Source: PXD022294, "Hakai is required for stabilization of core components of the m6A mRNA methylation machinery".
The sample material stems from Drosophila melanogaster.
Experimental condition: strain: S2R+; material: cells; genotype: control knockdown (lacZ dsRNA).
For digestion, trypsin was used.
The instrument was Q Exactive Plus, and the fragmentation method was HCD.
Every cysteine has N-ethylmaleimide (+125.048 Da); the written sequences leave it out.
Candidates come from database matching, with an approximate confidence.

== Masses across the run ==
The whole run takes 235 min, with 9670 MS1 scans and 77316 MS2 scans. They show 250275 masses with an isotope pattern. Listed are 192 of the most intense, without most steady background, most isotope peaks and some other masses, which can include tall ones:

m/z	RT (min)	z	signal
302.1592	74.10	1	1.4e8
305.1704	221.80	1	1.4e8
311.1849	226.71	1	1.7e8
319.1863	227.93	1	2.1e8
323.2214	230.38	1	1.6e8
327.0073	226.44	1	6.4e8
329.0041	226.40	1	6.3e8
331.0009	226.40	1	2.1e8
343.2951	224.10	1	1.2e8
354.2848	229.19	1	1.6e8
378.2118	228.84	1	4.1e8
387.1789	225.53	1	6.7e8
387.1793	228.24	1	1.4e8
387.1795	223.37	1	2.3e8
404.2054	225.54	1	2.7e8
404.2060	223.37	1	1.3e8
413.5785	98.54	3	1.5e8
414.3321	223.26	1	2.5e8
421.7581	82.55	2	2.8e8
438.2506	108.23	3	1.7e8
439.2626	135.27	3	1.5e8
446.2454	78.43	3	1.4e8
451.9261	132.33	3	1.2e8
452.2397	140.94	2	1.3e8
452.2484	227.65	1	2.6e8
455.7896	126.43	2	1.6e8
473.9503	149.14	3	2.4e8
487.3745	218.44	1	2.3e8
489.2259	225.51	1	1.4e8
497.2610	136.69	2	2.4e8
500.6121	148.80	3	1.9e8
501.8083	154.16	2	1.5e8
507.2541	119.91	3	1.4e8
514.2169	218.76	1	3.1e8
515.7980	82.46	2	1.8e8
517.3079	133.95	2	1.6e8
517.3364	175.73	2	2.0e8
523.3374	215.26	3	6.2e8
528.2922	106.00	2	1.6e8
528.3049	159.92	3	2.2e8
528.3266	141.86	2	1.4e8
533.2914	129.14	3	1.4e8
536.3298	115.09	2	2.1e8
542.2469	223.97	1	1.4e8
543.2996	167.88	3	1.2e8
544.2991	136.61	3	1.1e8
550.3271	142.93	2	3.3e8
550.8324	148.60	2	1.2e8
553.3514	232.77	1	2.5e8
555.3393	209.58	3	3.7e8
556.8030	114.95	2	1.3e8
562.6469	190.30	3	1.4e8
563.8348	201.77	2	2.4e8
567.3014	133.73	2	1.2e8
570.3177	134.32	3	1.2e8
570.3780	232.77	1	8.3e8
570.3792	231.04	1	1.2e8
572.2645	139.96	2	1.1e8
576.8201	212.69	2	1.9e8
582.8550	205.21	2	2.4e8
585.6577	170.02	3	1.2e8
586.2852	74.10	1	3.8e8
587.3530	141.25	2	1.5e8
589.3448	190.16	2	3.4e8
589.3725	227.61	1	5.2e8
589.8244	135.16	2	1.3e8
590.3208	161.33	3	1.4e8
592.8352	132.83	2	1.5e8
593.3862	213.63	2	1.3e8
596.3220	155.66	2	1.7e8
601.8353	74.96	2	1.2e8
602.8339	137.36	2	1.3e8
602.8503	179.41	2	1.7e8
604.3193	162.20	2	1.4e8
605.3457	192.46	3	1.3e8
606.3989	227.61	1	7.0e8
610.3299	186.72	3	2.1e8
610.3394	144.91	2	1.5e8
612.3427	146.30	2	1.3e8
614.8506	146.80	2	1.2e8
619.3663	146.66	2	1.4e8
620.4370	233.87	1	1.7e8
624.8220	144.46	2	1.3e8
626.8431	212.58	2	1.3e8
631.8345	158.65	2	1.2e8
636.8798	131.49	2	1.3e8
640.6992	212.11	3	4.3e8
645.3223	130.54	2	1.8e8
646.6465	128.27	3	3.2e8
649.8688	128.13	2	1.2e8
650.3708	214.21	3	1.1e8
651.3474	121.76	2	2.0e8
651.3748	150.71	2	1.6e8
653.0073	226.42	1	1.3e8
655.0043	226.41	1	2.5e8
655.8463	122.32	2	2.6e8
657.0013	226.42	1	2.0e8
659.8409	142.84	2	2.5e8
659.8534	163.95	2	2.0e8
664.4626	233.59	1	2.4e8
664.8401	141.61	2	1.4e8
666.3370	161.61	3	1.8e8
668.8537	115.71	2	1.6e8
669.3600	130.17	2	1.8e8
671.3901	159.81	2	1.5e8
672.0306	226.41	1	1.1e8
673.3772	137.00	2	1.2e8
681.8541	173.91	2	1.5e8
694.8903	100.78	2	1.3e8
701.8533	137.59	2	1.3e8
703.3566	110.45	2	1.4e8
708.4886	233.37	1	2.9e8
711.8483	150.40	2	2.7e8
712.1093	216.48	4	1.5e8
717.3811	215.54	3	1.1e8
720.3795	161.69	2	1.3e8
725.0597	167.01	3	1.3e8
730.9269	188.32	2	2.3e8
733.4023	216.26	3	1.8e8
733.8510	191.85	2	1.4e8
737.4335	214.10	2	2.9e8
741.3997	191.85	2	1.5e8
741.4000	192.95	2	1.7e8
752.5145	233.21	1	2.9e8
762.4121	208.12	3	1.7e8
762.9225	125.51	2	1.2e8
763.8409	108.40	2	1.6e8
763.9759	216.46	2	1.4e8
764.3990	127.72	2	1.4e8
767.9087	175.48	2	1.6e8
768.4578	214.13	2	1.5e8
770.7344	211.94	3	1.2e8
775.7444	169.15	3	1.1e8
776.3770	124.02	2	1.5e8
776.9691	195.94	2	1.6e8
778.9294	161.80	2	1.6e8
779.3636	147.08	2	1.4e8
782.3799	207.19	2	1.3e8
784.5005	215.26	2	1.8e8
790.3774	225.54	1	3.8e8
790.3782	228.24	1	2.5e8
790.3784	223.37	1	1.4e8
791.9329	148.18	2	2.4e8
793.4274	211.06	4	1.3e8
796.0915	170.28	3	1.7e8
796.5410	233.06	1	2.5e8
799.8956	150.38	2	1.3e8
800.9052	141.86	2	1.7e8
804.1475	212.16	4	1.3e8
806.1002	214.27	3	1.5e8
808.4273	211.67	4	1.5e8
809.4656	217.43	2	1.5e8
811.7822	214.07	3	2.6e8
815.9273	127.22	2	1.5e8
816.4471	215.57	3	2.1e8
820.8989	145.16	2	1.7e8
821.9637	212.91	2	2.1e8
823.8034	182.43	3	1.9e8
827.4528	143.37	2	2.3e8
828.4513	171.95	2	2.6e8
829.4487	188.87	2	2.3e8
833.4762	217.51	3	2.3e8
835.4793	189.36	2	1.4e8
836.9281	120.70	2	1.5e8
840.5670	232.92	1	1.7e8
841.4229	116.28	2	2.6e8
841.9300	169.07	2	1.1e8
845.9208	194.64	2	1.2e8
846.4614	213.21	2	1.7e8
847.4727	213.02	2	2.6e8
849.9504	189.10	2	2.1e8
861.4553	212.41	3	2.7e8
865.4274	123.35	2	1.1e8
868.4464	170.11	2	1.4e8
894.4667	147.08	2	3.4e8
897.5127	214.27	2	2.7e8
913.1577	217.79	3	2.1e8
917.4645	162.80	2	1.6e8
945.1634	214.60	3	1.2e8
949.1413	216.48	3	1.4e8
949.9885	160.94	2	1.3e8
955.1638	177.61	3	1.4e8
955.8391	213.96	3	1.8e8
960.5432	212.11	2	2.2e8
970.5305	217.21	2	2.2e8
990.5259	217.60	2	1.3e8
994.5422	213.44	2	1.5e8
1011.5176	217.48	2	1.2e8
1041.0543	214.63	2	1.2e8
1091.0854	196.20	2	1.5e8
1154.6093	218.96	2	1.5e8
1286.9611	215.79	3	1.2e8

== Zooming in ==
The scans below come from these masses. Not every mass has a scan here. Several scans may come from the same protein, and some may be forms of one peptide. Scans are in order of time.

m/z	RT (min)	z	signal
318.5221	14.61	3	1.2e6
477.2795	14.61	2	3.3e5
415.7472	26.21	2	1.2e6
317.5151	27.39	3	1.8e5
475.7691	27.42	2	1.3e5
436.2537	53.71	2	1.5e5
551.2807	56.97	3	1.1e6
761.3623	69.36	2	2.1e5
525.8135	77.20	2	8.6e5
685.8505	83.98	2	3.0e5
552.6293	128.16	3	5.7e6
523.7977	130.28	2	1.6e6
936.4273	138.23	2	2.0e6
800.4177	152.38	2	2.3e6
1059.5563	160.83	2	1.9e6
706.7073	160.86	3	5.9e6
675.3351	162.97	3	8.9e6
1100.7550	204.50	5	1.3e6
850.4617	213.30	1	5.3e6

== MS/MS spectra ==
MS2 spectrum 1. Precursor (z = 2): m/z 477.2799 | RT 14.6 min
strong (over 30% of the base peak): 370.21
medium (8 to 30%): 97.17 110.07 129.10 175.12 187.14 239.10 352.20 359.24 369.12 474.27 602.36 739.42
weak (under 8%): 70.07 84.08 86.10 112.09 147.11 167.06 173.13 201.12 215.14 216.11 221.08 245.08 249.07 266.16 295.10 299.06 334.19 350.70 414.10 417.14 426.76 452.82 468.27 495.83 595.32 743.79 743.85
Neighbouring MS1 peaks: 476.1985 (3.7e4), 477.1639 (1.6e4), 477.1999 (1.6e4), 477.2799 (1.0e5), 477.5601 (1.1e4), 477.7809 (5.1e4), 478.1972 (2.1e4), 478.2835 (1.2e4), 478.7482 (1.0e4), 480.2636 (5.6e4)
Leading candidate: TLHKDIAR (prob. 99%)
Source protein: Transmembrane 9 superfamily member (TM9SF2, Q9VIK1)
Explained peaks:
- y(1), 175.12
- y(3), 359.24
- y(4), 474.27
- y(5), 602.36
- y(6), 739.42
- y(6)^2, 370.21
- y(7)^2, 426.76
- b(2), 215.14
- b(3), 352.20
- b(5), 595.32
- b(3)-H2O, 334.19
- a(2), 187.14
- p-H2O^2, 468.27
- int HK, 266.16
- imm. K-NH3, 84.08
- imm. L/I, 86.10
- imm. H, 110.07
- imm. R-NH3, 112.09

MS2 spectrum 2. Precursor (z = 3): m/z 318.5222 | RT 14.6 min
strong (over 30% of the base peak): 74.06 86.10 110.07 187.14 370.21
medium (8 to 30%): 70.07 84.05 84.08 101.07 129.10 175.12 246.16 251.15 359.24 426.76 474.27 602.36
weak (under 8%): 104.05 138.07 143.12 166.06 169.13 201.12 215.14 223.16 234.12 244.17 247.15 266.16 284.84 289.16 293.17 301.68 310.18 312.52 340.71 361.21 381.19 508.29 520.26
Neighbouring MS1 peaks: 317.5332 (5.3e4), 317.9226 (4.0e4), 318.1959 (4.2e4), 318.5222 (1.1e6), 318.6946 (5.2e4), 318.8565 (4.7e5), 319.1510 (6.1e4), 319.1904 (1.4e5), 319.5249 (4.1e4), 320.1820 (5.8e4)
The same neutral mass as scan 1, in a different charge state and at about the same time. Recurring here: that scan's b(2), y(1), y(3), y(4), y(5), y(6)^2 and y(7)^2.
Leading candidate: TLHKDIAR (prob. 99%)
Source protein: Transmembrane 9 superfamily member (TM9SF2, Q9VIK1)
Explained peaks:
- y(1), 175.12
- y(2), 246.16
- y(3), 359.24
- y(4), 474.27
- y(5), 602.36
- y(5)^2, 301.68
- y(6)^2, 370.21
- y(6)^3, 247.15
- y(7)^2, 426.76
- y(7)^3, 284.84
- b(2), 215.14
- y(5)-NH3^2, 293.17
- y(6)-H2O^2, 361.21
- b(5)-H2O^2, 289.16
- a(1), 74.06
- a(2), 187.14
- p-H2O^3, 312.52
- int LH-CO, 223.16
- int LH, 251.15
- int HK, 266.16
- int HKD, 381.19
- imm. K-NH3, 84.08
- imm. L/I, 86.10
- imm. H, 110.07

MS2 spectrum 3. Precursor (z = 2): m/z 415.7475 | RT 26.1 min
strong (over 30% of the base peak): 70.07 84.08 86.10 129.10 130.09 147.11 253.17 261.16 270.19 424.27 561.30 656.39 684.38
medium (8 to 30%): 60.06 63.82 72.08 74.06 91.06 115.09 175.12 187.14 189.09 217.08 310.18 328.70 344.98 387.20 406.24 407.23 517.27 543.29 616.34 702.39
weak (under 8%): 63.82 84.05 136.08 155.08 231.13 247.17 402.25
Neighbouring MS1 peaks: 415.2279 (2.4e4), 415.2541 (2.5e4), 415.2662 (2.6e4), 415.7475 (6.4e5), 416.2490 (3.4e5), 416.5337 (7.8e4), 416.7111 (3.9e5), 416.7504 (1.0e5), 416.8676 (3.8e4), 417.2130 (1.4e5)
Leading candidate: IRPGPYK (prob. 99%)
Source protein: Transmembrane 9 superfamily member (TM9SF2, Q9VIK1)
Explained peaks:
- y(1), 147.11
- y(2), 310.18
- y(3), 407.23
- y(5), 561.30
- b(2), 270.19
- b(4), 424.27
- b(5)^2, 261.16
- b(6), 684.38
- y(1)-H2O, 129.10
- y(1)-NH3, 130.09
- b(2)-NH3, 253.17
- a(6), 656.39
- int PG, 155.08
- imm. P, 70.07
- imm. K-NH3, 84.08
- imm. L/I, 86.10
- imm. Y, 136.08

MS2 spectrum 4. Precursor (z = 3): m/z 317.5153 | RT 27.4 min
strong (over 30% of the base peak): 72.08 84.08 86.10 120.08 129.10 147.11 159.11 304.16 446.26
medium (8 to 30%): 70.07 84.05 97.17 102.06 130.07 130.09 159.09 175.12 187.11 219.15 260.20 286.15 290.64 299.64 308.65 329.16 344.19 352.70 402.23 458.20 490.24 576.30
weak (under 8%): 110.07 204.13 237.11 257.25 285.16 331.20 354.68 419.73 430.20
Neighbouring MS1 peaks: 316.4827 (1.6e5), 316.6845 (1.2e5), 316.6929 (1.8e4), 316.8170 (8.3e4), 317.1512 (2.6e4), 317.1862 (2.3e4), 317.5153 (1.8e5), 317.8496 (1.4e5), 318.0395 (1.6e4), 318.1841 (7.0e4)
Leading candidate: FVKNDSIK (prob. 99%)
Source protein: Transmembrane 9 superfamily member (TM9SF2, Q9VIK1)
Explained peaks:
- y(1), 147.11
- y(2), 260.20
- y(5), 576.30
- y(6)^2, 352.70
- y(7)^2, 402.23
- y(1)-H2O, 129.10
- y(1)-NH3, 130.09
- y(6)-NH3^2, 344.19
- a(2), 219.15
- imm. V, 72.08
- imm. K-NH3, 84.08
- imm. L/I, 86.10
- imm. F, 120.08

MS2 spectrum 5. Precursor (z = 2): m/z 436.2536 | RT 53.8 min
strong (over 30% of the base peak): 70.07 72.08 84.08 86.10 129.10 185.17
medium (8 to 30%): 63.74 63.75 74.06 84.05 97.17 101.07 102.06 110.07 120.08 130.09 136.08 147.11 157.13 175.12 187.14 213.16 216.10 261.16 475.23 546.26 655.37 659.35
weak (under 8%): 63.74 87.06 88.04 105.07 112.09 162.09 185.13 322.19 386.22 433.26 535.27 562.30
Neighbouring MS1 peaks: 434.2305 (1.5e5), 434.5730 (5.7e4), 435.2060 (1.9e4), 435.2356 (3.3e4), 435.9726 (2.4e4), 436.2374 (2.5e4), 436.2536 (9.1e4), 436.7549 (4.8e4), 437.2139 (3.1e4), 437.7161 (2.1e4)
Leading candidate: VILAGGADR (prob. 98%)
Source protein: LD44914p (Dmel\CG1635, Q95TK5)
Explained peaks:
- y(1), 175.12
- y(5), 475.23
- y(6), 546.26
- y(7), 659.35
- b(2), 213.16
- a(2), 185.17
- imm. V, 72.08
- imm. L/I, 86.10
- imm. D, 88.04
- imm. R-NH3, 112.09

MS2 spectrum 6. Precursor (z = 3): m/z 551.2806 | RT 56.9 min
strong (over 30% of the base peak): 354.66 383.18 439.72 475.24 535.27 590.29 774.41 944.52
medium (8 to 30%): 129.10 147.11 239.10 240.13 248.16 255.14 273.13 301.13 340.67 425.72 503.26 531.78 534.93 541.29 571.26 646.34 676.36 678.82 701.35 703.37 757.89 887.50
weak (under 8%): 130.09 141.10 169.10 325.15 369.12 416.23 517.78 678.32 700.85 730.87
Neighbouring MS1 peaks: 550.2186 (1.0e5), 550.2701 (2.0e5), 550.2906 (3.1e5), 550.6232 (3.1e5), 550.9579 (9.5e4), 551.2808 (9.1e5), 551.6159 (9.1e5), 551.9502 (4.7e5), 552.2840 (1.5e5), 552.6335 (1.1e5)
Leading candidate: unidentified

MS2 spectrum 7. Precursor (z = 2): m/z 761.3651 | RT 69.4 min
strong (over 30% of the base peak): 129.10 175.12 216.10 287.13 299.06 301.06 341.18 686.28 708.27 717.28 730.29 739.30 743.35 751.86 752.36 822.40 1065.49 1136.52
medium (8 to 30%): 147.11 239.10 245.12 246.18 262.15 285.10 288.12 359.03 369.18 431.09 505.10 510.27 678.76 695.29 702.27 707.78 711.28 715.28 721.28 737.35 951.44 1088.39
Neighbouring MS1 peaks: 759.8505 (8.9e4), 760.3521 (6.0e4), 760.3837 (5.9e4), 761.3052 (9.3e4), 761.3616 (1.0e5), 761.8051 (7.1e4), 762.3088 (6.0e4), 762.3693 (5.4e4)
Leading candidate: QSAVANESGTMAEVK (prob. 99%)
Source protein: LD44914p (Dmel\CG1635, Q95TK5)
Explained peaks:
- y(1), 147.11
- y(2), 246.18
- y(8), 822.40
- y(9), 951.44
- y(10), 1065.49
- y(11), 1136.52
- b(2), 216.10
- b(3), 287.13
- y(1)-H2O, 129.10
- b(4)-NH3, 369.18
- p-H2O^2, 752.36

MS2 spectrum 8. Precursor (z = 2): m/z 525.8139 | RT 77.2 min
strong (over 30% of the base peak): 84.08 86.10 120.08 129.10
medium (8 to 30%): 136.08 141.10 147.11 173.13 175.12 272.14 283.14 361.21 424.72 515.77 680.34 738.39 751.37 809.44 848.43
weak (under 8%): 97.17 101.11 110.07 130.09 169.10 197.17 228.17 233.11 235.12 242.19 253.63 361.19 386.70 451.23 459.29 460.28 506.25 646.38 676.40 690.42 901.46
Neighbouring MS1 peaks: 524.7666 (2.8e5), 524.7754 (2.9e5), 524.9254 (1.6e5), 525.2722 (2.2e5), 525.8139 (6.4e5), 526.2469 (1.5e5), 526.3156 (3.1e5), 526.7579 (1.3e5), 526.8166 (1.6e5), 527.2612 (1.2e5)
Leading candidate: KIYSVVKVD (prob. 99%)
Source protein: Transmembrane 9 superfamily member (TM9SF2, Q9VIK1)
Explained peaks:
- y(2), 233.11
- y(3), 361.21
- y(4), 460.28
- y(6), 646.38
- y(7), 809.44
- b(2), 242.19
- b(6), 690.42
- b(8)^2, 459.29
- a(1), 101.11
- imm. K-NH3, 84.08
- imm. L/I, 86.10
- imm. Y, 136.08

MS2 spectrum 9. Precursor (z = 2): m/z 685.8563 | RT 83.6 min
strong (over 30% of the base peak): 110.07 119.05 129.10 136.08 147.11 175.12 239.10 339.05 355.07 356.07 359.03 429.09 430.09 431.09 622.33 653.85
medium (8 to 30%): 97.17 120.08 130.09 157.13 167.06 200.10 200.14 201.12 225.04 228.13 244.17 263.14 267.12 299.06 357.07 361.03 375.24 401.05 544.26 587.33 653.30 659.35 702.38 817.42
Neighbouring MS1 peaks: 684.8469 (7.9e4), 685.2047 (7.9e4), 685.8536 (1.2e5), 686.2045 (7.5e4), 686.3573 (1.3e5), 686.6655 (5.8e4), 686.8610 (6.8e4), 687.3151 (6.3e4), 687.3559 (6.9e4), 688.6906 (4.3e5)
Leading candidate: none found

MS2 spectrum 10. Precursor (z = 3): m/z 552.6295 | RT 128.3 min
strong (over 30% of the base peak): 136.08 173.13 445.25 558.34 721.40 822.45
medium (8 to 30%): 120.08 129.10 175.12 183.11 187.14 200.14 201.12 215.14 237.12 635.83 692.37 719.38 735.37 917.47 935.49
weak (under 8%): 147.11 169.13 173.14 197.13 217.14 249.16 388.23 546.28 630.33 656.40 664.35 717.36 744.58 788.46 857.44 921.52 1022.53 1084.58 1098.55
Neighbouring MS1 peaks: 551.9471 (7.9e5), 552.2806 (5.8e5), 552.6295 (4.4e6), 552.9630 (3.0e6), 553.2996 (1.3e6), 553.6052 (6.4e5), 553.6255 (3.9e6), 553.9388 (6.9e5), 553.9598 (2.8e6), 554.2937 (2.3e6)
Leading candidate: SLQDKYVTYLGNVR (prob. 99%)
Source protein: LD44914p (Dmel\CG1635, Q95TK5)
Explained peaks:
- y(1), 175.12
- y(3), 388.23
- y(4), 445.25
- y(5), 558.34
- y(6), 721.40
- y(7), 822.45
- y(8), 921.52
- y(9), 1084.58
- y(11)^2, 664.35
- b(2), 201.12
- b(6), 735.37
- b(8), 935.49
- b(9), 1098.55
- y(12)-H2O^2, 719.38
- b(2)-H2O, 183.11
- b(6)-H2O, 717.36
- b(8)-H2O, 917.47
- a(2), 173.13
- imm. Y, 136.08

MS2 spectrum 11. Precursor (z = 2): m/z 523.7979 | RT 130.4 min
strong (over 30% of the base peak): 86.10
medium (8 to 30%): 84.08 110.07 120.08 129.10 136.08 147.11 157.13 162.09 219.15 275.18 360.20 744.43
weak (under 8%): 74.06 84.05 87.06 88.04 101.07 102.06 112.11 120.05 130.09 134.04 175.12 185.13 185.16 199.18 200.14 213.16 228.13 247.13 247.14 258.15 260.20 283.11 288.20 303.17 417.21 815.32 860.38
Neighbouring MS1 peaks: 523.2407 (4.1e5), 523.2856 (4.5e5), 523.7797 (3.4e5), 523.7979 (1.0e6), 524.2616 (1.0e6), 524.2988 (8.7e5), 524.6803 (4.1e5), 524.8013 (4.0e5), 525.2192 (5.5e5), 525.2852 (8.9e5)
Leading candidate: LGVIM[Oxidation]EQIK (prob. 90%)
Source protein: SD27954p (CG31800, A8E789)
Explained peaks:
- y(1), 147.11
- y(2), 260.20
- y(1)-H2O, 129.10
- y(1)-NH3, 130.09
- int VIM[Oxidation], 360.20
- int GVIM[Oxidation], 417.21
- imm. E-H2O, 84.05
- imm. K-NH3, 84.08
- imm. L/I, 86.10
- imm. Q, 101.07
- imm. E, 102.06

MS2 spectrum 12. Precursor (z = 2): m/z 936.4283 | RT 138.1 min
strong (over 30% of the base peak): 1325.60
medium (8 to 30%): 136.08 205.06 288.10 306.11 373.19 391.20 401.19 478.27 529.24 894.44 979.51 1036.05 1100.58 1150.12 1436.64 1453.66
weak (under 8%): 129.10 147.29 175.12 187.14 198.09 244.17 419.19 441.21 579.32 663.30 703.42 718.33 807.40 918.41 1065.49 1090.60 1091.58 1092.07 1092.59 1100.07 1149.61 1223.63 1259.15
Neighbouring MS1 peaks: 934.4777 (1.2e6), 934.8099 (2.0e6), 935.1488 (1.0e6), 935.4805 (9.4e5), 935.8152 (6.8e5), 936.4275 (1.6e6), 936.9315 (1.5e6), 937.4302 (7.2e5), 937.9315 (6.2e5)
Leading candidate: GM[Oxidation]TIQPYFDEEQLER (prob. 99%)
Source protein: Isoform 4 of Carboxypeptidase D (svr, P42787-4)
Explained peaks:
- y(1), 175.12
- y(8), 1065.49
- y(10), 1325.60
- y(10)^2, 663.30
- y(11), 1453.66
- b(2), 205.06
- b(3), 306.11
- b(4), 419.19
- y(11)-NH3, 1436.64
- y(11)-H2O^2, 718.33
- b(3)-H2O, 288.10
- b(4)-H2O, 401.19
- b(5)-H2O, 529.24
- a(4), 391.20
- imm. Y, 136.08

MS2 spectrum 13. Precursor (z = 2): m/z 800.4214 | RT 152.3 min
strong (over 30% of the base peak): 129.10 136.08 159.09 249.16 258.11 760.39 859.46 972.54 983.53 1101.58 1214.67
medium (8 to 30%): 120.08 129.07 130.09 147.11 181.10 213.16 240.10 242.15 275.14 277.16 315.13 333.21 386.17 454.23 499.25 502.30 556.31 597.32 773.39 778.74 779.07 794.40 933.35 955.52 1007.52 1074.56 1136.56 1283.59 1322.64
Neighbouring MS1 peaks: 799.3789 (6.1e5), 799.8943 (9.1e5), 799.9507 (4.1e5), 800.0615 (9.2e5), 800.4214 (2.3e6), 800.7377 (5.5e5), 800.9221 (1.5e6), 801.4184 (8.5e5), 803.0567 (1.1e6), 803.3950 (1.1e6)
Leading candidate: AGEQLEIVYTYSVK (prob. 90%)
Source protein: Transmembrane 9 superfamily member (TM9SF2, Q9VIK1)
Explained peaks:
- y(1), 147.11
- y(3), 333.21
- y(5), 597.32
- y(6), 760.39
- y(7), 859.46
- y(8), 972.54
- y(9), 1101.58
- y(10), 1214.67
- b(2), 129.07
- b(3), 258.11
- b(4), 386.17
- b(5), 499.25
- y(1)-H2O, 129.10
- y(1)-NH3, 130.09
- b(3)-H2O, 240.10
- int IV, 213.16
- int QL, 242.15
- int GEQ, 315.13
- imm. Y, 136.08

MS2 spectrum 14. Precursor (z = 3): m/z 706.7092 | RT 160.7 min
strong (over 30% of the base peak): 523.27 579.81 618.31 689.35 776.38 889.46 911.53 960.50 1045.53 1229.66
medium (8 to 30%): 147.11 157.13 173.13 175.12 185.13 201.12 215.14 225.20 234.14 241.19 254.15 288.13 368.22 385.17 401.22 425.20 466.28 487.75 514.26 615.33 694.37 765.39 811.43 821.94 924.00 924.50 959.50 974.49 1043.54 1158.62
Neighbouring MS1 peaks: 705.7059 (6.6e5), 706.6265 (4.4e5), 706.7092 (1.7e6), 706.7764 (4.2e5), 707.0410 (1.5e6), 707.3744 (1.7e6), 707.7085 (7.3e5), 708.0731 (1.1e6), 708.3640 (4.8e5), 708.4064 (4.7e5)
Leading candidate: SLEDRPIYALALSAPTGESK (prob. 99%)
Source protein: Isoform 4 of Carboxypeptidase D (svr, P42787-4) (or a close relative)
Explained peaks:
- y(1), 147.11
- y(2), 234.14
- y(6), 618.31
- y(7), 689.35
- y(8), 776.38
- y(9), 889.46
- y(10), 960.50
- y(18)^2, 959.50
- b(2), 201.12
- b(7), 811.43
- b(8), 974.49
- b(8)^2, 487.75
- b(9), 1045.53
- b(9)^2, 523.27
- b(10), 1158.62
- b(10)^2, 579.81
- b(11), 1229.66
- b(11)^2, 615.33
- b(9)-H2O^2, 514.26
- a(2), 173.13
- int AL-CO, 157.13
- int AL, 185.13
- int PTGE, 385.17

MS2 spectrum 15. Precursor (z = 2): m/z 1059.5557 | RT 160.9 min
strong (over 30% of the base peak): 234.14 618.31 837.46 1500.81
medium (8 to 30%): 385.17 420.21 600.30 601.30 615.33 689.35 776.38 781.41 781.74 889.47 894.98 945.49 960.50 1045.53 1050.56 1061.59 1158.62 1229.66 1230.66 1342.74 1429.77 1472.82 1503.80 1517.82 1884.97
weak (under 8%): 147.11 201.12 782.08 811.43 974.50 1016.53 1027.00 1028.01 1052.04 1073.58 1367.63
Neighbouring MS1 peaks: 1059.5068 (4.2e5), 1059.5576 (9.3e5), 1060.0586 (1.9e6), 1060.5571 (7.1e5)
Same neutral mass as scan 14, at another charge and at about the same time. Recurring here: that scan's b(11)^2, y(1), y(2), y(6), y(7), y(8), y(9) and y(10).
Leading candidate: SLEDRPIYALALSAPTGESK (prob. 99%)
Source protein: Isoform 4 of Carboxypeptidase D (svr, P42787-4) (or a close relative)
Explained peaks:
- y(1), 147.11
- y(2), 234.14
- y(4), 420.21
- y(6), 618.31
- y(7), 689.35
- y(8), 776.38
- y(9), 889.47
- y(10), 960.50
- y(11), 1073.58
- y(15), 1517.82
- y(16)^2, 837.46
- y(17)^2, 894.98
- b(2), 201.12
- b(5), 601.30
- b(7), 811.43
- b(8), 974.50
- b(9), 1045.53
- b(10), 1158.62
- b(11), 1229.66
- b(11)^2, 615.33
- b(12), 1342.74
- b(13), 1429.77
- b(14), 1500.81
- b(18), 1884.97
- y(6)-H2O, 600.30
- a(14), 1472.82
- p-H2O^2, 1050.56
- int PTGE, 385.17
- b(11) isotope, 1230.66

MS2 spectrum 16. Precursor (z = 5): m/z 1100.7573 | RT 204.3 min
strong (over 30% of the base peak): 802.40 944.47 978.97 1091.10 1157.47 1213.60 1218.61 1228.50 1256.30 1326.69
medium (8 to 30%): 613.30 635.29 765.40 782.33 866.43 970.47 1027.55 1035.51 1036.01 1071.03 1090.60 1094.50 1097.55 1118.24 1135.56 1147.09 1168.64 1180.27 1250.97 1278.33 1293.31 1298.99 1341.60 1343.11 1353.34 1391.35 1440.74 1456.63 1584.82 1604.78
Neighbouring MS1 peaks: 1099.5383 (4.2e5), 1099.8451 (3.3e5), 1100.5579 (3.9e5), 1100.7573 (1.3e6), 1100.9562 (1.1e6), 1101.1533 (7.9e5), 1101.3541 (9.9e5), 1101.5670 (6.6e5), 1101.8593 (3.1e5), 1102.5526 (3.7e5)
Leading candidate: no peptide assigned

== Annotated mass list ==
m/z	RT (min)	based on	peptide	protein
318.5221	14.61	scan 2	TLHKDIAR	TM9SF2
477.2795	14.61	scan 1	TLHKDIAR	TM9SF2
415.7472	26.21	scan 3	IRPGPYK	TM9SF2
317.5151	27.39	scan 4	FVKNDSIK	TM9SF2
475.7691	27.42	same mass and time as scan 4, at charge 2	FVKNDSIK	TM9SF2
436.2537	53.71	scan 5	VILAGGADR	LD44914p (Q95TK5)
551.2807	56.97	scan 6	no label	-
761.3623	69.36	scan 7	QSAVANESGTMAEVK	LD44914p (Q95TK5)
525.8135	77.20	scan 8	KIYSVVKVD	TM9SF2
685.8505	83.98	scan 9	no label	-
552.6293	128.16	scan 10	SLQDKYVTYLGNVR	LD44914p (Q95TK5)
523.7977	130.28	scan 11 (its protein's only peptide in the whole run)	LGVIM[Oxidation]EQIK	SD27954p (A8E789) (rests on one peptide)
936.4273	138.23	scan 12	GM[Oxidation]TIQPYFDEEQLER	svr
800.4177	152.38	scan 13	AGEQLEIVYTYSVK	TM9SF2
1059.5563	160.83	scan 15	SLEDRPIYALALSAPTGESK	svr (or a close relative)
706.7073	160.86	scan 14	SLEDRPIYALALSAPTGESK	svr (or a close relative)
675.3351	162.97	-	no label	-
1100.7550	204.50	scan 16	no label	-
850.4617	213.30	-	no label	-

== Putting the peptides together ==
- Scans 1, 2, 3, 4, 8 and 13: 5 peptides of Transmembrane 9 superfamily member (TM9SF2, Q9VIK1). These scans cover residues 94-100, 257-278, 321-328 and 651-659 of its 659 residues.
- Scans 5, 7 and 10: 3 peptides of LD44914p (Dmel\CG1635, Q95TK5). These scans cover residues 47-61, 115-128 and 247-255 of its 448 residues.
- Scans 12, 14 and 15: 2 peptides of Isoform 4 of Carboxypeptidase D (svr, P42787-4). These scans cover residues 64-83 and 1383-1397 of its 1437 residues. 1 of the peptides could also come from a close relative.